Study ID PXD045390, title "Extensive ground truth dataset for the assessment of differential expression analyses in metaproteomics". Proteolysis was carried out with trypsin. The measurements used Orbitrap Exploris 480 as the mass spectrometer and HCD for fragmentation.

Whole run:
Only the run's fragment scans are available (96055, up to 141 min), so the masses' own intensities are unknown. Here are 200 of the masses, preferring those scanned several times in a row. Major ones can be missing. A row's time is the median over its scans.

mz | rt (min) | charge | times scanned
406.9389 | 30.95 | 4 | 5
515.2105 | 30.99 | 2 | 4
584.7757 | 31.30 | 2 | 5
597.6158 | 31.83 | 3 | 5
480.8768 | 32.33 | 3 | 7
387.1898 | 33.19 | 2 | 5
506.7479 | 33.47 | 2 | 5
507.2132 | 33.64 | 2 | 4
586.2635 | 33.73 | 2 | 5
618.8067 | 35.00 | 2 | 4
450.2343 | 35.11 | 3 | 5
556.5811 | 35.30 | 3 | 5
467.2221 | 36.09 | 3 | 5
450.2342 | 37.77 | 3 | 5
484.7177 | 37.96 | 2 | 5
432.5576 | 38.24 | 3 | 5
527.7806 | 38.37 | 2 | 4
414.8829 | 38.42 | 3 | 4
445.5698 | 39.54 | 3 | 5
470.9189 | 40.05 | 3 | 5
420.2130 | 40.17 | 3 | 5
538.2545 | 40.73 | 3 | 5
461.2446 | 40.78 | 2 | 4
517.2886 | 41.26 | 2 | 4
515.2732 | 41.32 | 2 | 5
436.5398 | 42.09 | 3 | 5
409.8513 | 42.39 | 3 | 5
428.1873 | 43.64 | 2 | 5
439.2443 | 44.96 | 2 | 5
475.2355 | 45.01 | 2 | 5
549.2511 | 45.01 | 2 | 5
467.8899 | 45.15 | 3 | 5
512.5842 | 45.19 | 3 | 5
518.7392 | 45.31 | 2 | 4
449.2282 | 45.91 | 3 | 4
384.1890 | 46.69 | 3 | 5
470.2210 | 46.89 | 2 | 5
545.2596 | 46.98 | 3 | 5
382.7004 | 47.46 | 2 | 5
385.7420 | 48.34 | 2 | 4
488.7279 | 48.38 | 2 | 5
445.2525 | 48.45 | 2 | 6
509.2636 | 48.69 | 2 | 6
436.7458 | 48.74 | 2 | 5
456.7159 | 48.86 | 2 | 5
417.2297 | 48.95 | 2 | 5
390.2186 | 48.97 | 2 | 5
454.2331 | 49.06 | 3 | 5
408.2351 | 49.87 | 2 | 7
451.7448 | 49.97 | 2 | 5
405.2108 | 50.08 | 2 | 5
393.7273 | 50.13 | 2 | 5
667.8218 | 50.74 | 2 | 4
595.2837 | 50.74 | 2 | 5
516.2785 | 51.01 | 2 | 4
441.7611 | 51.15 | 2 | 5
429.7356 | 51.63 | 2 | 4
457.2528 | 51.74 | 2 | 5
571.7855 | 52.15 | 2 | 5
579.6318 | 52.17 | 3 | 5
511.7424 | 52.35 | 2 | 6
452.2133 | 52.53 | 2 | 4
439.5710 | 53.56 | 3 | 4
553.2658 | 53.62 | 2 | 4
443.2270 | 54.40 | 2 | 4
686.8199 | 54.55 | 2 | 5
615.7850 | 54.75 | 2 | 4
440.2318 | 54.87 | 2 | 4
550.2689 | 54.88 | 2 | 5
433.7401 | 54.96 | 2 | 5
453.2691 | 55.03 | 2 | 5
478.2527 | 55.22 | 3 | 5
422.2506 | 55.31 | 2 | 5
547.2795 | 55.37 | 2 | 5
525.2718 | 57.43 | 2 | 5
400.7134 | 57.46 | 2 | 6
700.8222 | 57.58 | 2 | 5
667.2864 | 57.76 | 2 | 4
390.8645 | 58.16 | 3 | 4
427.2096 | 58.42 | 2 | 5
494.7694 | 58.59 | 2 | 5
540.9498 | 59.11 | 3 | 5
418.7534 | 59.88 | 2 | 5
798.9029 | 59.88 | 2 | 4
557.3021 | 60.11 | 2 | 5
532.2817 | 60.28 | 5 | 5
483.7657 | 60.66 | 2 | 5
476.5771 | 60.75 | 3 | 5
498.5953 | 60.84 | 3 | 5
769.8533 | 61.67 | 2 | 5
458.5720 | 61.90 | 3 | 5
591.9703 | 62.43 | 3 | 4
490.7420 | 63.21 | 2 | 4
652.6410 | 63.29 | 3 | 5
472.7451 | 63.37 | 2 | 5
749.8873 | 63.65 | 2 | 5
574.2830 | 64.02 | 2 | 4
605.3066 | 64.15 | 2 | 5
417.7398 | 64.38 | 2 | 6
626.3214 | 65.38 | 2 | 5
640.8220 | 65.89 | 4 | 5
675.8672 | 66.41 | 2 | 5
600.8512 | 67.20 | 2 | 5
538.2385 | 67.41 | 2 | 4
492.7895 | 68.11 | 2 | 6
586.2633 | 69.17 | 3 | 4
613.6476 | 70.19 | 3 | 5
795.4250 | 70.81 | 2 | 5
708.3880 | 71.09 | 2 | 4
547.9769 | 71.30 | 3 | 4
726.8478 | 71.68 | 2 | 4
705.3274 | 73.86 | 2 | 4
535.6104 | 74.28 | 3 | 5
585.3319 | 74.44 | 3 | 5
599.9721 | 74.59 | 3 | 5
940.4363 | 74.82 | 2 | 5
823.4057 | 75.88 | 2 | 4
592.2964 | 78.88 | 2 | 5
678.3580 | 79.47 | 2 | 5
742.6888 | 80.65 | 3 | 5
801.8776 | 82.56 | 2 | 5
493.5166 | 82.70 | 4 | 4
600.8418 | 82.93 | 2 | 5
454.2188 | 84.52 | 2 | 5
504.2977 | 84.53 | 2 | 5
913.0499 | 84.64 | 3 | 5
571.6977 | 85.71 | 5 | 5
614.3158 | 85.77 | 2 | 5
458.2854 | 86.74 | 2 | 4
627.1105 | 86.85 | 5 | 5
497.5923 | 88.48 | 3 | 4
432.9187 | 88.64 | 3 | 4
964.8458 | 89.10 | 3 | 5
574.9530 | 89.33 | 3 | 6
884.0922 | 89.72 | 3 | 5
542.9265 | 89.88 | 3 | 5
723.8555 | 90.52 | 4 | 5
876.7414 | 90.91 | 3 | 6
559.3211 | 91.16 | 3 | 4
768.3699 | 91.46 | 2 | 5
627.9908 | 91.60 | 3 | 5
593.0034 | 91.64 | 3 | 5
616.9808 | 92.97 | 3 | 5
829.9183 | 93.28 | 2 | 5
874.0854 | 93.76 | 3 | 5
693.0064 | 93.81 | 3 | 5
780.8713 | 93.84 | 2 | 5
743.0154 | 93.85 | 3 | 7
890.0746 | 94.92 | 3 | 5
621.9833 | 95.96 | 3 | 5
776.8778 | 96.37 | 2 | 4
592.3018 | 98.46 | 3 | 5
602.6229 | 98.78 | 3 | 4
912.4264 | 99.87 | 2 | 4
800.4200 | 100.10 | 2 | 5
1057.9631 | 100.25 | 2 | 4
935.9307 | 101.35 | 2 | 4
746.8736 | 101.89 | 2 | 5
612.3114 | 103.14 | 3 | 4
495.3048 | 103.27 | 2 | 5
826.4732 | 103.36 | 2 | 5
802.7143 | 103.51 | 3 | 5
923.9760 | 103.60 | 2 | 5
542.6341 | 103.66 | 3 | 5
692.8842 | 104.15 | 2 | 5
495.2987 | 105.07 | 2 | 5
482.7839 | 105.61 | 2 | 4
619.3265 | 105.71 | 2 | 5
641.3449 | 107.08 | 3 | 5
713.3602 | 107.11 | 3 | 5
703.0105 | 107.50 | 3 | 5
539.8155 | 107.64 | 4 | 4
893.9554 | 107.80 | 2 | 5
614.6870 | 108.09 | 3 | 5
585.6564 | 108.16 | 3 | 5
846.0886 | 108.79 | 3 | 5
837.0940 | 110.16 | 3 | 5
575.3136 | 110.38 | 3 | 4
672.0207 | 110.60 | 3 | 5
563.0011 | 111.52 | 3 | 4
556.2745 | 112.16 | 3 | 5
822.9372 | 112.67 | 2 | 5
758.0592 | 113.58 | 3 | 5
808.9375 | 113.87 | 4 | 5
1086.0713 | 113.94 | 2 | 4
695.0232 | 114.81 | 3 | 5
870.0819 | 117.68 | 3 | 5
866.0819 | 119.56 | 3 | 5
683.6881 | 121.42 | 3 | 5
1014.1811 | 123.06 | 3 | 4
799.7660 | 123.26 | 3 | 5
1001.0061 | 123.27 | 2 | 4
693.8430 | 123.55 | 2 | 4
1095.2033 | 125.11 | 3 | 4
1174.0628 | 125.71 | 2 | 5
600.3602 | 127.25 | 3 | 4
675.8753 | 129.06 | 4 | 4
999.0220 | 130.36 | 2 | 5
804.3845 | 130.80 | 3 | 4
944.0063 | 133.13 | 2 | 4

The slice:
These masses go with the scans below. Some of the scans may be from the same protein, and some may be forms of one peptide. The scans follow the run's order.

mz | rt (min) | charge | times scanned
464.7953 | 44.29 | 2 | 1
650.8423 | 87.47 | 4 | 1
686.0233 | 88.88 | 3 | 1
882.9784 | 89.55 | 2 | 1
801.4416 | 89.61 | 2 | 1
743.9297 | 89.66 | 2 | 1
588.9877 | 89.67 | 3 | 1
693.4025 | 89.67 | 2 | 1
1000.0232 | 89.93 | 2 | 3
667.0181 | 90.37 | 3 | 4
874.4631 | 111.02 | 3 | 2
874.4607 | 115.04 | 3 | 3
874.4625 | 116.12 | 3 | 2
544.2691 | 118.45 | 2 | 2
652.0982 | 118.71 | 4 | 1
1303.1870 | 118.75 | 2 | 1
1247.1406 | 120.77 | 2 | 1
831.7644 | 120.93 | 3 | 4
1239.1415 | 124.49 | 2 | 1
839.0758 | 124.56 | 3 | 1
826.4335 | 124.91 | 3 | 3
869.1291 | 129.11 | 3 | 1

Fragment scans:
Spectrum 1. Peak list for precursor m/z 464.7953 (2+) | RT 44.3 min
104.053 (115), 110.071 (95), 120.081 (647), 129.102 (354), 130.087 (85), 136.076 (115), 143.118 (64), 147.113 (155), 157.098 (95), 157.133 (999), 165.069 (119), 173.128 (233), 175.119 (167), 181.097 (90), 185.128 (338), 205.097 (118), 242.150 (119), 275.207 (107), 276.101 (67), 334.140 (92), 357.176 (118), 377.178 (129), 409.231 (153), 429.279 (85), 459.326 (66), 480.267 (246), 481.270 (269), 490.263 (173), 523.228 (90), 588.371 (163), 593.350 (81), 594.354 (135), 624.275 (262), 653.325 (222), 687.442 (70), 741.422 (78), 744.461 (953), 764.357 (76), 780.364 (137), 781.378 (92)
Putative IDs: {"ALGVEAIKK": 0.99}
Source protein: Solute-binding component of ABC transporter (RL0489, Q1MM20, Rhizobium johnstonii)
Peak assignments: 129.102 = y1-H2O, 130.087 = y1-NH3, 147.113 = y1, 157.098 = int. GV, 157.133 = a2, 185.128 = b2, 242.150 = b3, 275.207 = y2, 357.176 = int. GVEA, 429.279 = y8 2+, 459.326 = y4, 588.371 = y5, 687.442 = y6, 744.461 = y7

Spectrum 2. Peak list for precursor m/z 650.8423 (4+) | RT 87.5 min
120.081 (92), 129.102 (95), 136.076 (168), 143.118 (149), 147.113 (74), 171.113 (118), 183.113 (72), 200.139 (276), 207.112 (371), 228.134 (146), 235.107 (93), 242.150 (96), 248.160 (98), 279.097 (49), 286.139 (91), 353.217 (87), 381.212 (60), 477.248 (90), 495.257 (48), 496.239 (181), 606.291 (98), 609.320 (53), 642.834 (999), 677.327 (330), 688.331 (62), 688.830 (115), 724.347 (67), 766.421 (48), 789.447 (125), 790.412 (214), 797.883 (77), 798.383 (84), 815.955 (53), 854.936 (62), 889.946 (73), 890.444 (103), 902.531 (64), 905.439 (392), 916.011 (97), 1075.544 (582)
Putative IDs: {"SFYDTGVSLVTDKPVSGVK(+57.02)SIDTK": 0.15, "SFYDTGVSLVTDK(+57.02)PVSGVKSIDTK": 0.15}
These differ only in where the modification sits.
Source protein: Solute-binding component of ABC transporter (RL0489, Q1MM20, Rhizobium johnstonii), if the peptide is right
Peak assignments under the best match: 120.081 = imm. F, 129.102 = y1-H2O, 136.076 = imm. Y, 147.113 = y1, 207.112 = a2, 235.107 = b2, 248.160 = y2, 766.421 = y14 2+, 815.955 = y15 2+, 916.011 = y17 2+

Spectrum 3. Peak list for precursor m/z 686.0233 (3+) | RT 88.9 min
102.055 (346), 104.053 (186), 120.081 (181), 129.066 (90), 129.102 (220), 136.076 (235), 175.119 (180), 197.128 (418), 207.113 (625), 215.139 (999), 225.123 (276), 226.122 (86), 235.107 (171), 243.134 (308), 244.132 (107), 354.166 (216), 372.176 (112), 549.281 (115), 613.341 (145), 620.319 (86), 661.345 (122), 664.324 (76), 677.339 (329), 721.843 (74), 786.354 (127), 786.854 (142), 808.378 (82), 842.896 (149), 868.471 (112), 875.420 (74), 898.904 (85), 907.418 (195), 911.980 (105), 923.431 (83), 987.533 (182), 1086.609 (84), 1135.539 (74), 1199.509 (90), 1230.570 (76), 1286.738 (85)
Putative IDs: {"SFYDTGVSLVTDK(+57.02)PVSGVK": 0.35}
Source protein: Solute-binding component of ABC transporter (RL0489, Q1MM20, Rhizobium johnstonii), if the peptide is right
Peak assignments: 120.081 = imm. F, 129.102 = y1-H2O, 136.076 = imm. Y, 207.113 = a2, 235.107 = b2, 987.533 = y9, 1086.609 = y10, 1286.738 = y12

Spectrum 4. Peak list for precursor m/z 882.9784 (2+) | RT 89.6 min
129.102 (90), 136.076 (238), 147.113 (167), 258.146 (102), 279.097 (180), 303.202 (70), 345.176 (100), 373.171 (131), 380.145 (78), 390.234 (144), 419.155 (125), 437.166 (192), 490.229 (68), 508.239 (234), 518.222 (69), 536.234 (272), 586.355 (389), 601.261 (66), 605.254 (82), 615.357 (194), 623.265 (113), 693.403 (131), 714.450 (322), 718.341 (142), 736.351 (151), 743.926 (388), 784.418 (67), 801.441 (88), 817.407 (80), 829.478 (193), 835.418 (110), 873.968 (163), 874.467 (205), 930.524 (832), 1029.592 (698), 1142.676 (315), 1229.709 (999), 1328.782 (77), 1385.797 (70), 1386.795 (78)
Putative IDs: {"YDTGVSLVTDKPVSGVK": 0.99}
Source protein: Solute-binding component of ABC transporter (RL0489, Q1MM20, Rhizobium johnstonii)
Peak assignments: 129.102 = y1-H2O, 136.076 = imm. Y, 147.113 = y1, 258.146 = int. TGV, 279.097 = b2, 303.202 = y3, 345.176 = int. TDK, 373.171 = int. DTGV, 380.145 = b3, 390.234 = y4, 419.155 = b4-H2O, 437.166 = b4, 508.239 = a5, 518.222 = b5-H2O, 536.234 = b5, 586.355 = y6, 605.254 = b6-H2O, 615.357 = y12 2+, 623.265 = b6, 693.403 = y14 2+, 714.450 = y7, 718.341 = b7-H2O, 736.351 = b7, 743.926 = y15 2+, 801.441 = y16 2+, 817.407 = b8-H2O, 829.478 = y8, 835.418 = b8, 873.968 = prec-H2O 2+, 874.467 = prec-H2O 2+ isotope, 930.524 = y9, 1029.592 = y10, 1142.676 = y11, 1229.709 = y12, 1328.782 = y13, 1385.797 = y14, 1386.795 = y14 isotope

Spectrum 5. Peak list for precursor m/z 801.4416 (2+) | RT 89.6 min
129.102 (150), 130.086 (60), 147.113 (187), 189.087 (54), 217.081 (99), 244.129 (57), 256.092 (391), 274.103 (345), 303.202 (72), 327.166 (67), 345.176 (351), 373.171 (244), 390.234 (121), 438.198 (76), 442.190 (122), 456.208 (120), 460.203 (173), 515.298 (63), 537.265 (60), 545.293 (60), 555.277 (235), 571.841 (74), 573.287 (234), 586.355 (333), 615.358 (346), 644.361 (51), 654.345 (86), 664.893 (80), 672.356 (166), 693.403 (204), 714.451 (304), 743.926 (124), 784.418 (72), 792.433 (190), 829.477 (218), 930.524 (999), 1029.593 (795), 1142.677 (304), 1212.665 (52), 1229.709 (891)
Compared with scan 4, this peptide measures about 163.07 Da lighter. The peaks in common include scan 4's y8, y9, y10, y11, y12, y12 2+, y14 2+ and y15 2+. Moved by the same mass: that scan's b6 to 460.203 (b5 here), b7 to 573.287 (b6 here), b8 to 672.356 (b7 here).
Putative IDs: {"DTGVSLVTDKPVSGVK": 0.99}
Source protein: Solute-binding component of ABC transporter (RL0489, Q1MM20, Rhizobium johnstonii)
Peak assignments: 129.102 = y1-H2O, 130.086 = y1-NH3, 147.113 = y1, 189.087 = a2, 217.081 = b2, 244.129 = int. DK, 256.092 = b3-H2O, 274.103 = b3, 303.202 = y3, 345.176 = a4, 373.171 = b4, 390.234 = y4, 442.190 = b5-H2O, 460.203 = b5, 515.298 = y10 2+, 545.293 = a6, 555.277 = b6-H2O, 571.841 = y11 2+, 573.287 = b6, 586.355 = y6, 615.358 = y12 2+, 644.361 = a7, 654.345 = b7-H2O, 664.893 = y13 2+, 672.356 = b7, 693.403 = y14 2+, 714.451 = y7, 743.926 = y15 2+, 792.433 = prec-H2O 2+, 829.477 = y8, 930.524 = y9, 1029.593 = y10, 1142.677 = y11, 1229.709 = y12

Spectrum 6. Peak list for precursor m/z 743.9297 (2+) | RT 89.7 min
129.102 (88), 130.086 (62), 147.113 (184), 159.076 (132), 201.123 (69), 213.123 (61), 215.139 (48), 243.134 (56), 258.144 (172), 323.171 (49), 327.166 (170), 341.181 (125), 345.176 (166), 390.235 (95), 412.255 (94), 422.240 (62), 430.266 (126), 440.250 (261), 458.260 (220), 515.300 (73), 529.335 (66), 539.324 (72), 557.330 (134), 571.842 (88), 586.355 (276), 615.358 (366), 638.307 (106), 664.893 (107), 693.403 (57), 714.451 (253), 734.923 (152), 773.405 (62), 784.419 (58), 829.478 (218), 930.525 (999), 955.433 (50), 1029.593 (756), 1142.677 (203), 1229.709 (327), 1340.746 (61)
Against scan 5, this peptide measures about 115.02 Da lighter. The peaks in common include scan 5's y10, y10 2+, y11, y11 2+, y12, y12 2+, y13 2+ and y14 2+. Shifted by that mass: that scan's b3 to 159.076 (b2 here), b4 to 258.144 (b3 here), b5 to 345.176 (b4 here), b6 to 458.260 (b5 here), b7 to 557.330 (b6 here).
Putative IDs: {"TGVSLVTDKPVSGVK": 0.99}
Source protein: Solute-binding component of ABC transporter (RL0489, Q1MM20, Rhizobium johnstonii)
Peak assignments: 129.102 = y1-H2O, 130.086 = y1-NH3, 147.113 = y1, 159.076 = b2, 201.123 = int. SL, 258.144 = b3, 327.166 = b4-H2O, 341.181 = int. DKP, 345.176 = b4, 390.235 = y4, 412.255 = int. KPVS, 430.266 = a5, 440.250 = b5-H2O, 458.260 = b5, 515.300 = y10 2+, 529.335 = a6, 539.324 = b6-H2O, 557.330 = b6, 571.842 = y11 2+, 586.355 = y6, 615.358 = y12 2+, 664.893 = y13 2+, 693.403 = y14 2+, 714.451 = y7, 734.923 = prec-H2O 2+, 773.405 = b8, 829.478 = y8, 930.525 = y9, 1029.593 = y10, 1142.677 = y11, 1229.709 = y12, 1340.746 = b14

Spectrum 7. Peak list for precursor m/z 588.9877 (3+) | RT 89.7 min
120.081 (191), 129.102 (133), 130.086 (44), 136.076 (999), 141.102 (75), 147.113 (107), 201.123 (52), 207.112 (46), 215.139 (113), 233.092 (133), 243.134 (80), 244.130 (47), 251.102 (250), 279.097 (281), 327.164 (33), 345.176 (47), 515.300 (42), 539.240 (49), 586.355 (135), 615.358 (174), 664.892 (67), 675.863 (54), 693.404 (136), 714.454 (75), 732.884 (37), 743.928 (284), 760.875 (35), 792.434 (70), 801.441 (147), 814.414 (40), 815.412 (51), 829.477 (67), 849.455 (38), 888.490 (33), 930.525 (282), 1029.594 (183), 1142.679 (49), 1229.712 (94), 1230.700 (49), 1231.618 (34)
The same neutral mass as scan 4, at another charge and at about the same time. The peaks in common include scan 4's y9, y10, y11, y12, y12 2+, y14 2+, y15 2+ and y16 2+.
Putative IDs: {"YDTGVSLVTDKPVSGVK": 0.99}
Source protein: Solute-binding component of ABC transporter (RL0489, Q1MM20, Rhizobium johnstonii)
Peak assignments: 129.102 = y1-H2O, 130.086 = y1-NH3, 136.076 = imm. Y, 147.113 = y1, 201.123 = int. SL, 244.130 = int. DK, 251.102 = a2, 279.097 = b2, 327.164 = int. TDK-H2O, 345.176 = int. TDK, 515.300 = y10 2+, 586.355 = y6, 615.358 = y12 2+, 664.892 = y13 2+, 693.404 = y14 2+, 714.454 = y7, 743.928 = y15 2+, 792.434 = y16-H2O 2+, 801.441 = y16 2+, 829.477 = y8, 930.525 = y9, 1029.594 = y10, 1142.679 = y11, 1229.712 = y12

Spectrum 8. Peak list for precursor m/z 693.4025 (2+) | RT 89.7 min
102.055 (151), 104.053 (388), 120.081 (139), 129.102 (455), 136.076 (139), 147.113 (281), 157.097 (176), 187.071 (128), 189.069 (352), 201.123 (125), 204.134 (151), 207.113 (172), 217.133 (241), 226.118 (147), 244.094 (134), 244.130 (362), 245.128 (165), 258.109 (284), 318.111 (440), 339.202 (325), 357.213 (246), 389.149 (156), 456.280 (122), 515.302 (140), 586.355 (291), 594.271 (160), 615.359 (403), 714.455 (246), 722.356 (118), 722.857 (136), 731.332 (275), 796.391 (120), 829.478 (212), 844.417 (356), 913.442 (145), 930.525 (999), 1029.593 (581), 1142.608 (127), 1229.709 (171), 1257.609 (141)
Against scan 6, the neutral mass is about 101.05 Da lighter. The peaks in common include that scan's y6, y7, y8, y9, y10, y10 2+, y12 and y12 2+. Moved by the same mass: scan 6's b5 to 357.213 (b4 here), b6 to 456.280 (b5 here).
Putative IDs: {"GVSLVTDKPVSGVK": 0.99}
Source protein: Solute-binding component of ABC transporter (RL0489, Q1MM20, Rhizobium johnstonii)
Peak assignments: 129.102 = a2, 147.113 = y1, 157.097 = b2, 201.123 = int. SL, 226.118 = b3-H2O, 244.130 = b3, 339.202 = b4-H2O, 357.213 = b4, 456.280 = b5, 515.302 = y10 2+, 586.355 = y6, 615.359 = y12 2+, 714.455 = y7, 829.478 = y8, 930.525 = y9, 1029.593 = y10, 1229.709 = y12

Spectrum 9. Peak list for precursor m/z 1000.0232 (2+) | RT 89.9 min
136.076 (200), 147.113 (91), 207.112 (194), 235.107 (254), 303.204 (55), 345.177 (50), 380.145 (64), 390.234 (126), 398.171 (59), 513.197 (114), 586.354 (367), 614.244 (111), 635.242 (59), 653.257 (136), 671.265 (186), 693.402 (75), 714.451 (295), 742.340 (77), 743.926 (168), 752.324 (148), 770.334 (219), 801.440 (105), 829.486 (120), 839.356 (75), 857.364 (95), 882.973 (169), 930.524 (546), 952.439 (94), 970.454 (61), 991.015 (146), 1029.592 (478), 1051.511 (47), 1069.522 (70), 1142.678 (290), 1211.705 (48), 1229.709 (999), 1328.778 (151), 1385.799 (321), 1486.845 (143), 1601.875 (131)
Against scan 4, the neutral mass is about 234.09 Da heavier. Shared peaks include scan 4's y10, y11, y12, y13, y14, y14 2+, y15 2+ and y16 2+. Shifted by that mass: that scan's b2 to 513.197 (b4 here), b3 to 614.244 (b5 here), b4 to 671.265 (b6 here), b5 to 770.334 (b7 here), b6 to 857.364 (b8 here).
Putative IDs: {"SFYDTGVSLVTDKPVSGVK": 0.99}
Source protein: Solute-binding component of ABC transporter (RL0489, Q1MM20, Rhizobium johnstonii)
Peak assignments: 136.076 = imm. Y, 147.113 = y1, 207.112 = a2, 235.107 = b2, 303.204 = y3, 345.177 = int. TDK, 380.145 = int. YDT, 390.234 = y4, 398.171 = b3, 513.197 = b4, 586.354 = y6, 614.244 = b5, 653.257 = b6-H2O, 671.265 = b6, 693.402 = y14 2+, 714.451 = y7, 742.340 = a7, 743.926 = y15 2+, 752.324 = b7-H2O, 770.334 = b7, 801.440 = y16 2+, 839.356 = b8-H2O, 857.364 = b8, 882.973 = y17 2+, 930.524 = y9, 952.439 = b9-H2O, 970.454 = b9, 991.015 = prec-H2O 2+, 1029.592 = y10, 1051.511 = b10-H2O, 1069.522 = b10, 1142.678 = y11, 1211.705 = y12-H2O, 1229.709 = y12, 1328.778 = y13, 1385.799 = y14, 1486.845 = y15, 1601.875 = y16

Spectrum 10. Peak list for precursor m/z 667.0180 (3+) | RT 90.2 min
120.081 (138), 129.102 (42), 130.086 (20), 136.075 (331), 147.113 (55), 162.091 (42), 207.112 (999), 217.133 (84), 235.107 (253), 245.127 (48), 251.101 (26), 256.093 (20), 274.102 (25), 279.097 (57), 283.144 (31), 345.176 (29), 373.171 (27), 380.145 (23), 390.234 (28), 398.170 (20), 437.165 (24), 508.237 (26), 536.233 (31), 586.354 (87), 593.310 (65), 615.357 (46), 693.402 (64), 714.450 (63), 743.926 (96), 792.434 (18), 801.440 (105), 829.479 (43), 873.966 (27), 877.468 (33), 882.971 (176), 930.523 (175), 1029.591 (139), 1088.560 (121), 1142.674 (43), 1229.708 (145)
Same neutral mass as scan 9, in a different charge state and at about the same time. Shared peaks include scan 9's y9, y10, y11, y12, y14 2+, y15 2+, y16 2+ and y17 2+.
Putative IDs: {"SFYDTGVSLVTDKPVSGVK": 0.99}
Source protein: Solute-binding component of ABC transporter (RL0489, Q1MM20, Rhizobium johnstonii)
Peak assignments: 120.081 = imm. F, 129.102 = y1-H2O, 130.086 = y1-NH3, 136.075 = imm. Y, 147.113 = y1, 207.112 = a2, 235.107 = b2, 251.101 = int. YD-CO, 256.093 = int. DTG-H2O, 274.102 = int. DTG, 279.097 = int. YD, 345.176 = int. TDK, 373.171 = int. DTGV, 380.145 = int. YDT, 390.234 = y4, 398.170 = b3, 437.165 = int. YDTG, 586.354 = y6, 615.357 = y12 2+, 693.402 = y14 2+, 714.450 = y7, 743.926 = y15 2+, 792.434 = y16-H2O 2+, 801.440 = y16 2+, 829.479 = y8, 873.966 = y17-H2O 2+, 882.971 = y17 2+, 930.523 = y9, 1029.591 = y10, 1142.674 = y11, 1229.708 = y12

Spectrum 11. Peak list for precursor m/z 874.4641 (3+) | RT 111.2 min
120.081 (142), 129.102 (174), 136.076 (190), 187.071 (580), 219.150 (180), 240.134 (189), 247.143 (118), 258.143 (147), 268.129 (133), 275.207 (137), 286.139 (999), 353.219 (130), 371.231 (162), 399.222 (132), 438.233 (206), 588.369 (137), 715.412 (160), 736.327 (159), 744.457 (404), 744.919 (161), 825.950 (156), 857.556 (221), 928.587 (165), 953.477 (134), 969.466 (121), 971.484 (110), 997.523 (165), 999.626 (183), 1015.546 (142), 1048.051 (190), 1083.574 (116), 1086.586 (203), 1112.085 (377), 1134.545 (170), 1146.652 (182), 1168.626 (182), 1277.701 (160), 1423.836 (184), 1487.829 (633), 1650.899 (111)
Against scan 1, this peptide measures about 1692.79 Da heavier. The peaks in common include scan 1's y2, y5 and y7.
Putative IDs: {"EGVIGATSQQYPLMM(+15.99)AALGVEAIKK": 0.95}
Source protein: Solute-binding component of ABC transporter (RL0489, Q1MM20, Rhizobium johnstonii)
Peak assignments: 129.102 = y1-H2O, 136.076 = imm. Y, 187.071 = b2, 258.143 = a3, 268.129 = b3-H2O, 275.207 = y2, 286.139 = b3, 371.231 = a4, 399.222 = b4, 438.233 = b5-H2O, 588.369 = y5, 744.457 = y7, 825.950 = y15 2+, 857.556 = y8, 928.587 = y9, 953.477 = b10-H2O, 971.484 = b10, 997.523 = y18 2+, 999.626 = y10, 1048.051 = y19 2+, 1083.574 = y20 2+, 1112.085 = y21 2+, 1134.545 = b11, 1146.652 = y11, 1168.626 = y22 2+, 1277.701 = y12, 1423.836 = y14-CH4SO, 1487.829 = y14, 1650.899 = y15

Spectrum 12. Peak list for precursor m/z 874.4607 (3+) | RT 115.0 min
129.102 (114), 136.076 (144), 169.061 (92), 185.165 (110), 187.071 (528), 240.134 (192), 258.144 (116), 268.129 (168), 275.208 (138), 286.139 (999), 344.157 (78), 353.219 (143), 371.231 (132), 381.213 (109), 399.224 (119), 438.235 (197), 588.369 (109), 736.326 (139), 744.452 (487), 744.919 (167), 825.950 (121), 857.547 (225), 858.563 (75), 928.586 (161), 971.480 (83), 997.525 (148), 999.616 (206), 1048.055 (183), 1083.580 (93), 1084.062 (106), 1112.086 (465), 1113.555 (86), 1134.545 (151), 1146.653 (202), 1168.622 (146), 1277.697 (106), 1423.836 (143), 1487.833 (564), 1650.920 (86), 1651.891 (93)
The same precursor as scan 11, but 4 min later. The peaks in common include that scan's y12, y14, y15 2+, y18 2+, y19 2+, y20 2+, y21 2+ and y22 2+.
Putative IDs: {"EGVIGATSQQYPLMM(+15.99)AALGVEAIKK": 0.95}
Source protein: Solute-binding component of ABC transporter (RL0489, Q1MM20, Rhizobium johnstonii)
Peak assignments: 129.102 = y1-H2O, 136.076 = imm. Y, 169.061 = b2-H2O, 187.071 = b2, 258.144 = a3, 268.129 = b3-H2O, 275.208 = y2, 286.139 = b3, 344.157 = int. SQQ, 371.231 = a4, 381.213 = b4-H2O, 399.224 = b4, 438.235 = b5-H2O, 588.369 = y5, 825.950 = y15 2+, 857.547 = y8, 928.586 = y9, 971.480 = b10, 997.525 = y18 2+, 999.616 = y10, 1048.055 = y19 2+, 1083.580 = y20 2+, 1112.086 = y21 2+, 1134.545 = b11, 1146.653 = y11, 1168.622 = y22 2+, 1277.697 = y12, 1423.836 = y14-CH4SO, 1487.833 = y14

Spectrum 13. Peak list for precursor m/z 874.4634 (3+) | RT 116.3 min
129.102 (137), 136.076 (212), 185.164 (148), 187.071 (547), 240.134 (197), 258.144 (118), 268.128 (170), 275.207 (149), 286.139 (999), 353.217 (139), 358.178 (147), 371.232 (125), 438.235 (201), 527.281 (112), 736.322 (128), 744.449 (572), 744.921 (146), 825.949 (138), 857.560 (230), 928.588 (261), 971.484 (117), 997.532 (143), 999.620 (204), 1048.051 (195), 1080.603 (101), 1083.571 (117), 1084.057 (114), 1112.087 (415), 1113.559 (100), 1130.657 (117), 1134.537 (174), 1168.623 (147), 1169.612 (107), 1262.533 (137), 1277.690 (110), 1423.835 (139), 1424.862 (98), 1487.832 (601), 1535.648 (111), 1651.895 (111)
Same precursor as scan 11, but 5 min later. A modification may sit on another residue here, which would move the fragments between the two sites. Recurring here: that scan's y12, y14, y15 2+, y18 2+, y19 2+, y20 2+, y21 2+ and y22 2+.
Putative IDs: {"EGVIGATSQQYPLM(+15.99)MAALGVEAIKK": 0.95, "EGVIGATSQQYPLMM(+15.99)AALGVEAIKK": 0.05}
These differ only in where the modification sits.
Source protein: Solute-binding component of ABC transporter (RL0489, Q1MM20, Rhizobium johnstonii)
Peak assignments under the best match: 129.102 = y1-H2O, 136.076 = imm. Y, 187.071 = b2, 258.144 = a3, 268.128 = b3-H2O, 275.207 = y2, 286.139 = b3, 358.178 = int. PLM(+15.99), 438.235 = b5-H2O, 527.281 = b6, 744.449 = y7, 825.949 = y15 2+, 928.588 = y9, 971.484 = b10, 997.532 = y18 2+, 999.620 = y10, 1048.051 = y19 2+, 1083.571 = y20 2+, 1112.087 = y21 2+, 1130.657 = y11, 1134.537 = b11, 1168.623 = y22 2+, 1277.690 = y12, 1423.835 = y14-CH4SO, 1487.832 = y14

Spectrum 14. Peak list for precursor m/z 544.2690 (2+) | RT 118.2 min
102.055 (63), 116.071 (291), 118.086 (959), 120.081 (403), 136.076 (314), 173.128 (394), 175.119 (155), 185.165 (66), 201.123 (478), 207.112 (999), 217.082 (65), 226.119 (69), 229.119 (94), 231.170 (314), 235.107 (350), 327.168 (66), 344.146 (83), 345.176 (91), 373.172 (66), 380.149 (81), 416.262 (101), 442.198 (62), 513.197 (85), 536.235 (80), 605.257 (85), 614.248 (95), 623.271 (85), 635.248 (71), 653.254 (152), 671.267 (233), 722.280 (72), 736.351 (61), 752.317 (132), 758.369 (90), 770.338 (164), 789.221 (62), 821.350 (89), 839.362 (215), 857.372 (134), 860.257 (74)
Compared with scan 9, this peptide measures about 911.51 Da lighter. Recurring here: that scan's b2, b4, b5, b6, b7 and b8. Shifted by that mass: scan 9's y10 to 118.086 (y1 here), y11 to 231.170 (y2 here).
Putative IDs: {"SFYDTGVSLV": 0.99}
Source protein: Solute-binding component of ABC transporter (RL0489, Q1MM20, Rhizobium johnstonii)
Peak assignments: 118.086 = y1, 120.081 = imm. F, 136.076 = imm. Y, 173.128 = int. SL-CO, 201.123 = int. SL, 207.112 = a2, 217.082 = int. DT, 231.170 = y2, 235.107 = b2, 345.176 = int. TGVS, 373.172 = int. DTGV, 513.197 = b4, 614.248 = b5, 653.254 = b6-H2O, 671.267 = b6, 752.317 = b7-H2O, 770.338 = b7, 839.362 = b8-H2O, 857.372 = b8

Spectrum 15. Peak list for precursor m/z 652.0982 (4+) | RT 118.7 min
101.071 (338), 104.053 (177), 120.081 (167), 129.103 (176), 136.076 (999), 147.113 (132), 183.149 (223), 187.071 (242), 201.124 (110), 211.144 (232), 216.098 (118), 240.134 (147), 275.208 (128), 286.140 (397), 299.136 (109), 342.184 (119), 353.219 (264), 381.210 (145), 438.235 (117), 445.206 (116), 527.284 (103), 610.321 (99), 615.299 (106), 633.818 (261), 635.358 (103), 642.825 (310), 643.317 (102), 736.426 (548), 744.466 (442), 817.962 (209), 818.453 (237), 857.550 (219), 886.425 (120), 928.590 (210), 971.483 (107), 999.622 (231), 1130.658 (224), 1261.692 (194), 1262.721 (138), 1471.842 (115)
Against scan 12, the neutral mass is about 16.00 Da lighter. Shared peaks include that scan's b2, b3, b10, y2, y8, y9 and y10. Moved by the same mass, divided by the ion's charge: scan 12's y11 to 1130.658, y12 to 1261.692, y14 to 1471.842, y15 2+ to 817.962.
Putative IDs: {"EGVIGATSQQYPLMMAALGVEAIKK": 0.99}
Source protein: Solute-binding component of ABC transporter (RL0489, Q1MM20, Rhizobium johnstonii)
Peak assignments: 101.071 = imm. Q, 104.053 = imm. M, 129.103 = y1-H2O, 136.076 = imm. Y, 147.113 = y1, 183.149 = int. PL-CO, 187.071 = b2, 211.144 = int. PL, 216.098 = int. SQ, 275.208 = y2, 286.140 = b3, 342.184 = int. PLM, 381.210 = b4-H2O, 438.235 = b5-H2O, 445.206 = int. TSQQ, 527.284 = b6, 610.321 = b7-H2O, 615.299 = int. PLMMAA, 736.426 = y14 2+, 744.466 = y7, 817.962 = y15 2+, 857.550 = y8, 928.590 = y9, 971.483 = b10, 999.622 = y10, 1130.658 = y11, 1261.692 = y12, 1471.842 = y14

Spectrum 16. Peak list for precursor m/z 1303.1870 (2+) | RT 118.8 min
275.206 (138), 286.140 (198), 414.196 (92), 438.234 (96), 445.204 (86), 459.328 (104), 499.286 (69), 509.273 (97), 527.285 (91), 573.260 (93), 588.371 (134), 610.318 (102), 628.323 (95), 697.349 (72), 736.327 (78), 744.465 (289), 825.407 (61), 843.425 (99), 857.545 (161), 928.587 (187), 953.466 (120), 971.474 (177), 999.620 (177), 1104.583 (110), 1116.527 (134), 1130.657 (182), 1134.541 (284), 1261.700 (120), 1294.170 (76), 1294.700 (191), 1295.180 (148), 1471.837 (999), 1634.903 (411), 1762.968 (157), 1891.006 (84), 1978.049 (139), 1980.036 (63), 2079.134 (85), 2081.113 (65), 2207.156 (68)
Same neutral mass as scan 15, at another charge and at about the same time. The peaks in common include scan 15's y2, y7, y8, y9, y10, y11, y12 and y14.
Putative IDs: {"EGVIGATSQQYPLMMAALGVEAIKK": 0.99}
Source protein: Solute-binding component of ABC transporter (RL0489, Q1MM20, Rhizobium johnstonii)
Peak assignments: 275.206 = y2, 286.140 = b3, 438.234 = b5-H2O, 445.204 = int. TSQQ, 459.328 = y4, 499.286 = a6, 509.273 = b6-H2O, 527.285 = b6, 588.371 = y5, 610.318 = b7-H2O, 628.323 = b7, 697.349 = b8-H2O, 744.465 = y7, 825.407 = b9-H2O, 843.425 = b9, 857.545 = y8, 928.587 = y9, 953.466 = b10-H2O, 971.474 = b10, 999.620 = y10, 1116.527 = b11-H2O, 1130.657 = y11, 1134.541 = b11, 1261.700 = y12, 1294.170 = prec-H2O 2+, 1471.837 = y14, 1634.903 = y15, 1762.968 = y16, 1891.006 = y17, 1978.049 = y18, 2207.156 = y21

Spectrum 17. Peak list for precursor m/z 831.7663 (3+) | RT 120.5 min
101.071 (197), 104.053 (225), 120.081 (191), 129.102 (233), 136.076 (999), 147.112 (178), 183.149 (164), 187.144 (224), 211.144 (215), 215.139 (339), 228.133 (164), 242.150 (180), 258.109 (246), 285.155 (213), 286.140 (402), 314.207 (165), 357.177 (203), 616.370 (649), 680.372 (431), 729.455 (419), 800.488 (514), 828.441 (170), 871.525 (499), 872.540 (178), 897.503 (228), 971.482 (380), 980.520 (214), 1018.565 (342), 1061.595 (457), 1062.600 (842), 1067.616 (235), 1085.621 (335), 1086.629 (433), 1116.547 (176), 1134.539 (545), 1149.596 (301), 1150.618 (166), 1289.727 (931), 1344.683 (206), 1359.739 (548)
Compared with scan 12, the neutral mass is about 128.08 Da lighter. Recurring here: scan 12's b3, b10 and b11. Shifted by that mass: scan 12's y8 to 729.455 (y7 here), y9 to 800.488 (y8 here), y10 to 871.525 (y9 here), y11 to 1018.565 (y10 here), y12 to 1149.596 (y11 here).
Putative IDs: {"EGVIGATSQQYPLMM(+15.99)AALGVEAIK": 0.85}
Source protein: Solute-binding component of ABC transporter (RL0489, Q1MM20, Rhizobium johnstonii)
Peak assignments: 101.071 = imm. Q, 104.053 = imm. M, 129.102 = y1-H2O, 136.076 = imm. Y, 147.112 = y1, 183.149 = int. PL-CO, 211.144 = int. PL, 242.150 = int. IGA, 286.140 = b3, 314.207 = y3-NH3, 357.177 = int. GVEA, 616.370 = y6, 680.372 = y13 2+, 729.455 = y7, 800.488 = y8, 871.525 = y9, 971.482 = b10, 1018.565 = y10, 1116.547 = b11-H2O, 1134.539 = b11, 1149.596 = y11, 1344.683 = b13, 1359.739 = y13

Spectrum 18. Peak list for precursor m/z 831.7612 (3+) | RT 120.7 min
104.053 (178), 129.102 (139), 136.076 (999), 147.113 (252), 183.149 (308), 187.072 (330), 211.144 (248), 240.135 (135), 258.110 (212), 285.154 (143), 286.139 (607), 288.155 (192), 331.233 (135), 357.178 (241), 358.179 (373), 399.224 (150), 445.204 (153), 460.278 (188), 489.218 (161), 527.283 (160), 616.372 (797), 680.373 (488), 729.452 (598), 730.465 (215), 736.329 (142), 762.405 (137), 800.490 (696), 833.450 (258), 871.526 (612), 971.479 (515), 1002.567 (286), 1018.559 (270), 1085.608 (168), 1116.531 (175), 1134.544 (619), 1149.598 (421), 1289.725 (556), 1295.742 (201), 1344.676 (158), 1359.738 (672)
Same precursor as scan 17 and at about the same time. Recurring here: that scan's y6, y7, y8, y9, y10, y11, y13 and y13 2+.
Putative IDs: {"EGVIGATSQQYPLMM(+15.99)AALGVEAIK": 0.60, "EGVIGATSQQYPLM(+15.99)MAALGVEAIK": 0.40}
These differ only in where the modification sits.
Source protein: Solute-binding component of ABC transporter (RL0489, Q1MM20, Rhizobium johnstonii)
Peak assignments under the best match: 104.053 = imm. M, 129.102 = y1-H2O, 136.076 = imm. Y, 147.113 = y1, 183.149 = int. PL-CO, 187.072 = b2, 211.144 = int. PL, 286.139 = b3, 331.233 = y3, 357.178 = int. GVEA, 399.224 = b4, 445.204 = int. TSQQ, 460.278 = y4, 489.218 = int. PLMM(+15.99), 527.283 = b6, 616.372 = y6, 680.373 = y13 2+, 729.452 = y7, 800.490 = y8, 871.526 = y9, 971.479 = b10, 1018.559 = y10, 1085.608 = y11-CH4SO, 1116.531 = b11-H2O, 1134.544 = b11, 1149.598 = y11, 1295.742 = y13-CH4SO, 1344.676 = b13, 1359.738 = y13

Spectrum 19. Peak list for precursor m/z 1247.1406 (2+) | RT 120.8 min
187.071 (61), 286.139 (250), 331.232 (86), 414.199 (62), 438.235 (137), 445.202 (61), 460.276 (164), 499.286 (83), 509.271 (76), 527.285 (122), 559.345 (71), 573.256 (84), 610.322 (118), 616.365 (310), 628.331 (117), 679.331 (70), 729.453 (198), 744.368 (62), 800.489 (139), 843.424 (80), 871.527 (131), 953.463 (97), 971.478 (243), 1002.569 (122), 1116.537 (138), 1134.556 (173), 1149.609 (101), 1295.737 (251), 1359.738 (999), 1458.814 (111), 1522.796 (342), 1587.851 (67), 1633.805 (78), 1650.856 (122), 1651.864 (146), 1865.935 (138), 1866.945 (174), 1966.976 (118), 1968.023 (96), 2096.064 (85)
Same neutral mass as scan 17, in a different charge state and at about the same time. A modification may sit on another residue here, which would move the fragments between the two sites. Recurring here: scan 17's b10, b11, y6, y7, y8, y9, y11 and y13.
Putative IDs: {"EGVIGATSQQYPLM(+15.99)MAALGVEAIK": 0.95}
Source protein: Solute-binding component of ABC transporter (RL0489, Q1MM20, Rhizobium johnstonii)
Peak assignments: 187.071 = b2, 286.139 = b3, 331.232 = y3, 438.235 = b5-H2O, 445.202 = int. TSQQ, 460.276 = y4, 499.286 = a6, 509.271 = b6-H2O, 527.285 = b6, 559.345 = y5, 610.322 = b7-H2O, 616.365 = y6, 628.331 = b7, 729.453 = y7, 800.489 = y8, 843.424 = b9, 871.527 = y9, 953.463 = b10-H2O, 971.478 = b10, 1002.569 = y10, 1116.537 = b11-H2O, 1134.556 = b11, 1149.609 = y11, 1295.737 = y13-CH4SO, 1359.738 = y13, 1522.796 = y14, 1633.805 = y15-NH3, 1650.856 = y15, 1651.864 = y15 isotope, 1865.935 = y17, 1866.945 = y17 isotope, 1966.976 = y18

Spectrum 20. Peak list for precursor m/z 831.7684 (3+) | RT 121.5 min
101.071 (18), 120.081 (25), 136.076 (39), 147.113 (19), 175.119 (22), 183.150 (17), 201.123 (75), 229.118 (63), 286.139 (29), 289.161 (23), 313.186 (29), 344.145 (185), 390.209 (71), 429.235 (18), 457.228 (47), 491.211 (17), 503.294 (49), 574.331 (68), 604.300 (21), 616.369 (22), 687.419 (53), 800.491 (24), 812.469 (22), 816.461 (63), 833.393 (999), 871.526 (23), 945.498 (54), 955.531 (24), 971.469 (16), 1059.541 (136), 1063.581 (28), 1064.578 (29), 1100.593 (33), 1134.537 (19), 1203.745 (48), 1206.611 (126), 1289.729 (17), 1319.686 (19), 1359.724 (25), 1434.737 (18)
Same precursor as scan 17. Shared peaks include that scan's b3, b10, b11, y1, y6, y8, y9 and y13.
Putative IDs: {"EGVIGATSQQYPLMM(+15.99)AALGVEAIK": 0.55, "EGVIGATSQQYPLM(+15.99)MAALGVEAIK": 0.35}
These differ only in where the modification sits.
Source protein: Solute-binding component of ABC transporter (RL0489, Q1MM20, Rhizobium johnstonii)
Peak assignments under the best match: 101.071 = imm. Q, 136.076 = imm. Y, 147.113 = y1, 286.139 = b3, 616.369 = y6, 800.491 = y8, 871.526 = y9, 971.469 = b10, 1134.537 = b11, 1359.724 = y13
Probably mixed in: DLDLFNEELALTNR, charge 2, m/z 831.92; its peaks: 175.119 = y1, 229.118 = b2, 289.161 = y2, 344.145 = b3, 390.209 = y3, 457.228 = b4, 503.294 = y4, 574.331 = y5, 604.300 = b5, 687.419 = y6, 816.461 = y7, 945.498 = y8, 1059.541 = y9, 1206.611 = y10, 1319.686 = y11

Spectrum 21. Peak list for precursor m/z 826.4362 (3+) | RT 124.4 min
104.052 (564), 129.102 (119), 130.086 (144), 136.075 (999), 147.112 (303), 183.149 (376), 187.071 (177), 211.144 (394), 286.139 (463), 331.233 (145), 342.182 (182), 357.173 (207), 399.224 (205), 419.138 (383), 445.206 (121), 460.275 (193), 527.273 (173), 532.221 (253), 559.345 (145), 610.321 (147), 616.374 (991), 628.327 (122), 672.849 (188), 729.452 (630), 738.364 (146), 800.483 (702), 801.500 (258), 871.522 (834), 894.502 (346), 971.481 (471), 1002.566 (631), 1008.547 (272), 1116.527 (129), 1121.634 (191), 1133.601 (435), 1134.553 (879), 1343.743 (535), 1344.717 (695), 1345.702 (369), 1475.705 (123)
Compared with scan 19, the neutral mass is about 15.98 Da lighter. The peaks in common include that scan's y3, y4, y5, y6, y7, y8, y9 and y10. Moved by the same mass: scan 19's y13 to 1343.743.
Putative IDs: {"EGVIGATSQQYPLMMAALGVEAIK": 0.90}
Source protein: Solute-binding component of ABC transporter (RL0489, Q1MM20, Rhizobium johnstonii)
Peak assignments: 104.052 = imm. M, 129.102 = y1-H2O, 130.086 = y1-NH3, 136.075 = imm. Y, 147.112 = y1, 183.149 = int. PL-CO, 187.071 = b2, 211.144 = int. PL, 286.139 = b3, 331.233 = y3, 342.182 = int. PLM, 357.173 = int. GVEA, 399.224 = b4, 445.206 = int. TSQQ, 460.275 = y4, 527.273 = b6, 559.345 = y5, 610.321 = b7-H2O, 616.374 = y6, 628.327 = b7, 729.452 = y7, 800.483 = y8, 871.522 = y9, 971.481 = b10, 1002.566 = y10, 1116.527 = b11-H2O, 1133.601 = y11, 1134.553 = b11, 1343.743 = y13, 1475.705 = b14

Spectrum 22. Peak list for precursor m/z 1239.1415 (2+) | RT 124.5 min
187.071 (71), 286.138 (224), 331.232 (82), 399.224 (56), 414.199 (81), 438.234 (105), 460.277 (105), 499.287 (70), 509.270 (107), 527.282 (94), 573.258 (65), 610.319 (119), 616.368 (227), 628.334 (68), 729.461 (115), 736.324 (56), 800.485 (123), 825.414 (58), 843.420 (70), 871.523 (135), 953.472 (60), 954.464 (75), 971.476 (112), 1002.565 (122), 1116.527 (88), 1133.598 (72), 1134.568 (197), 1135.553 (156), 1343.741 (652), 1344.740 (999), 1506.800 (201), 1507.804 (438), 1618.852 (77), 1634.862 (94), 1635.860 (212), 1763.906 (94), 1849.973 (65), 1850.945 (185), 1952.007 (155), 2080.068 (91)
Same neutral mass as scan 21, in a different charge state and at about the same time. The peaks in common include scan 21's y4, y6, y7, y8, y9, y10, y11 and y13.
Putative IDs: {"EGVIGATSQQYPLMMAALGVEAIK": 0.99}
Source protein: Solute-binding component of ABC transporter (RL0489, Q1MM20, Rhizobium johnstonii)
Peak assignments: 187.071 = b2, 286.138 = b3, 331.232 = y3, 399.224 = b4, 438.234 = b5-H2O, 460.277 = y4, 499.287 = a6, 509.270 = b6-H2O, 527.282 = b6, 610.319 = b7-H2O, 616.368 = y6, 628.334 = b7, 729.461 = y7, 800.485 = y8, 825.414 = b9-H2O, 843.420 = b9, 871.523 = y9, 953.472 = b10-H2O, 954.464 = b10-NH3, 971.476 = b10, 1002.565 = y10, 1116.527 = b11-H2O, 1133.598 = y11, 1343.741 = y13, 1344.740 = y13 isotope, 1506.800 = y14, 1634.862 = y15, 1849.973 = y17

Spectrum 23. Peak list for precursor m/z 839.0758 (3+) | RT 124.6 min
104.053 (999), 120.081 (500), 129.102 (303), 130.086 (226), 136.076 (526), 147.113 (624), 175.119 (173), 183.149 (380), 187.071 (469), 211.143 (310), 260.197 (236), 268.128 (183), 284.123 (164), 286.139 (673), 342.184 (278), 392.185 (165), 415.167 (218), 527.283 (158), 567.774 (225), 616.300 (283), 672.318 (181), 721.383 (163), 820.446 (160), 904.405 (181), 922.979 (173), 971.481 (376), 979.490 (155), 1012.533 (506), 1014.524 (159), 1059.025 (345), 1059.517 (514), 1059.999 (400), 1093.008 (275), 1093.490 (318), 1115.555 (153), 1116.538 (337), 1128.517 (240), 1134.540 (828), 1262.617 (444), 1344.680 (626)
Putative IDs: {"EGVIGATSQQYPLMMAALGVEAIK with a calcium ion in place of two protons (+37.947 Da); the site is not settled": 0.40}
Source protein: Solute-binding component of ABC transporter (RL0489, Q1MM20, Rhizobium johnstonii), if the peptide is right
Peak assignments: 104.053 = imm. M, 129.102 = y1-H2O, 130.086 = y1-NH3, 136.076 = imm. Y, 147.113 = y1, 183.149 = int. PL-CO, 187.071 = b2, 211.143 = int. PL, 260.197 = y2, 268.128 = b3-H2O, 286.139 = b3, 342.184 = int. PLM, 527.283 = b6, 971.481 = b10, 1115.555 = y21 2+, 1116.538 = b11-H2O, 1134.540 = b11, 1344.680 = b13

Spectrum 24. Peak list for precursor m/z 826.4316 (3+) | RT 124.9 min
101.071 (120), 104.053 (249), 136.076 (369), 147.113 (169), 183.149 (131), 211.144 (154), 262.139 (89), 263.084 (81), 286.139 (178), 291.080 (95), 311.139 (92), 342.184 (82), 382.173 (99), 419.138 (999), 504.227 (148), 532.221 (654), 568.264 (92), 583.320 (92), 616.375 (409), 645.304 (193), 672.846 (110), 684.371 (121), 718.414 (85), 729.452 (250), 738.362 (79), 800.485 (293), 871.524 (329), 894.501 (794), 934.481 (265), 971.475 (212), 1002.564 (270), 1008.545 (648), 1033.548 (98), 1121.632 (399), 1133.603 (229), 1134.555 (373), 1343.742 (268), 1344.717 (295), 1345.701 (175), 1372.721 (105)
Same neutral mass as scan 22, at another charge and at about the same time. The peaks in common include scan 22's b3, b10, y7, y8, y9, y10, y11 and y13.
Putative IDs: {"EGVIGATSQQYPLMMAALGVEAIK": 0.90}
Source protein: Solute-binding component of ABC transporter (RL0489, Q1MM20, Rhizobium johnstonii)
Peak assignments: 101.071 = imm. Q, 104.053 = imm. M, 136.076 = imm. Y, 147.113 = y1, 286.139 = b3, 342.184 = int. PLM, 729.452 = y7, 800.485 = y8, 871.524 = y9, 971.475 = b10, 1002.564 = y10, 1133.603 = y11, 1134.555 = b11, 1343.742 = y13

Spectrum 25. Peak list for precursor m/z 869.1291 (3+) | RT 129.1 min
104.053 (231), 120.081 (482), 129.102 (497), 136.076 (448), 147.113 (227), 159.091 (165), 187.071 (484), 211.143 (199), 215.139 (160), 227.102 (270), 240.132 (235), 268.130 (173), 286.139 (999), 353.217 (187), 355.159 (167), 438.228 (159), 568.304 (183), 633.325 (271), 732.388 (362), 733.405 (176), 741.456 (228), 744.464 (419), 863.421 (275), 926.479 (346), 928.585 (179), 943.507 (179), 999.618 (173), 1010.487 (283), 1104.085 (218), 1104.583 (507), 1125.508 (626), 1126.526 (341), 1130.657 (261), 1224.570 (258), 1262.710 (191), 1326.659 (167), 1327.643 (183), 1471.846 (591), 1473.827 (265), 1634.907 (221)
Same neutral mass as scan 15, in a different charge state, but 10 min later. Shared peaks include scan 15's b2, b3, y1, y7, y9, y10, y11 and y14.
Putative IDs: {"EGVIGATSQQYPLMMAALGVEAIKK": 0.90}
Source protein: Solute-binding component of ABC transporter (RL0489, Q1MM20, Rhizobium johnstonii)
Peak assignments: 104.053 = imm. M, 129.102 = y1-H2O, 136.076 = imm. Y, 147.113 = y1, 187.071 = b2, 211.143 = int. PL, 268.130 = b3-H2O, 286.139 = b3, 438.228 = b5-H2O, 744.464 = y7, 928.585 = y9, 999.618 = y10, 1104.085 = y21 2+, 1104.583 = y21 2+ isotope, 1130.657 = y11, 1326.659 = b13-H2O, 1327.643 = b13-NH3, 1471.846 = y14, 1634.907 = y15

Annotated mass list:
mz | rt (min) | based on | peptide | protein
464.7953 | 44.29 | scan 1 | ALGVEAIKK | Solute-binding component of ABC transporter (Q1MM20)
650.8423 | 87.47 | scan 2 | SFYDTGVSLVTDKPVSGVK(+57.02)SIDTK (only a guess) | Solute-binding component of ABC transporter (Q1MM20), if the peptide is right
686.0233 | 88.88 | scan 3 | SFYDTGVSLVTDK(+57.02)PVSGVK (only a guess) | Solute-binding component of ABC transporter (Q1MM20), if the peptide is right
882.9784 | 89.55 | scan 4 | YDTGVSLVTDKPVSGVK | Solute-binding component of ABC transporter (Q1MM20)
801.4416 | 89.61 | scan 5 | DTGVSLVTDKPVSGVK | Solute-binding component of ABC transporter (Q1MM20)
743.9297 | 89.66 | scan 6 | TGVSLVTDKPVSGVK | Solute-binding component of ABC transporter (Q1MM20)
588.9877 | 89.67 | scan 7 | YDTGVSLVTDKPVSGVK | Solute-binding component of ABC transporter (Q1MM20)
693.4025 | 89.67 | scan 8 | GVSLVTDKPVSGVK | Solute-binding component of ABC transporter (Q1MM20)
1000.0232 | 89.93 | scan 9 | SFYDTGVSLVTDKPVSGVK | Solute-binding component of ABC transporter (Q1MM20)
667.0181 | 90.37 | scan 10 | SFYDTGVSLVTDKPVSGVK | Solute-binding component of ABC transporter (Q1MM20)
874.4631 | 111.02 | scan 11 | EGVIGATSQQYPLMM(+15.99)AALGVEAIKK | Solute-binding component of ABC transporter (Q1MM20)
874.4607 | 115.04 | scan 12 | EGVIGATSQQYPLMM(+15.99)AALGVEAIKK | Solute-binding component of ABC transporter (Q1MM20)
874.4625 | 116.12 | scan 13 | EGVIGATSQQYPLM(+15.99)MAALGVEAIKK (site uncertain) | Solute-binding component of ABC transporter (Q1MM20)
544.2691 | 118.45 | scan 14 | SFYDTGVSLV | Solute-binding component of ABC transporter (Q1MM20)
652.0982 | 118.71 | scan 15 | EGVIGATSQQYPLMMAALGVEAIKK | Solute-binding component of ABC transporter (Q1MM20)
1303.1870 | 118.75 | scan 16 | EGVIGATSQQYPLMMAALGVEAIKK | Solute-binding component of ABC transporter (Q1MM20)
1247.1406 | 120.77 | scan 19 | EGVIGATSQQYPLM(+15.99)MAALGVEAIK | Solute-binding component of ABC transporter (Q1MM20)
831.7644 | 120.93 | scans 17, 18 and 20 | EGVIGATSQQYPLMM(+15.99)AALGVEAIK | Solute-binding component of ABC transporter (Q1MM20)
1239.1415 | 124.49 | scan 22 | EGVIGATSQQYPLMMAALGVEAIK | Solute-binding component of ABC transporter (Q1MM20)
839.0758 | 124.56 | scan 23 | EGVIGATSQQYPLMMAALGVEAIK plus a calcium ion in place of two protons (+37.947 Da), site not determined (only a guess) | Solute-binding component of ABC transporter (Q1MM20), if the peptide is right
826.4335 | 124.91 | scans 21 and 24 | EGVIGATSQQYPLMMAALGVEAIK | Solute-binding component of ABC transporter (Q1MM20)
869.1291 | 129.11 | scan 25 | EGVIGATSQQYPLMMAALGVEAIKK | Solute-binding component of ABC transporter (Q1MM20)

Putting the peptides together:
- Scans 1, 4, 5, 6, 7, 8, 9, 10, 11, 12, 13, 14, 15, 16, 17, 18, 19, 20, 21, 22, 24 and 25: 9 peptides of Solute-binding component of ABC transporter (RL0489, Q1MM20, Rhizobium johnstonii). These scans cover residues 269-293 and 308-326 of its 339 residues. Scans 2, 3 and 23 may belong here too.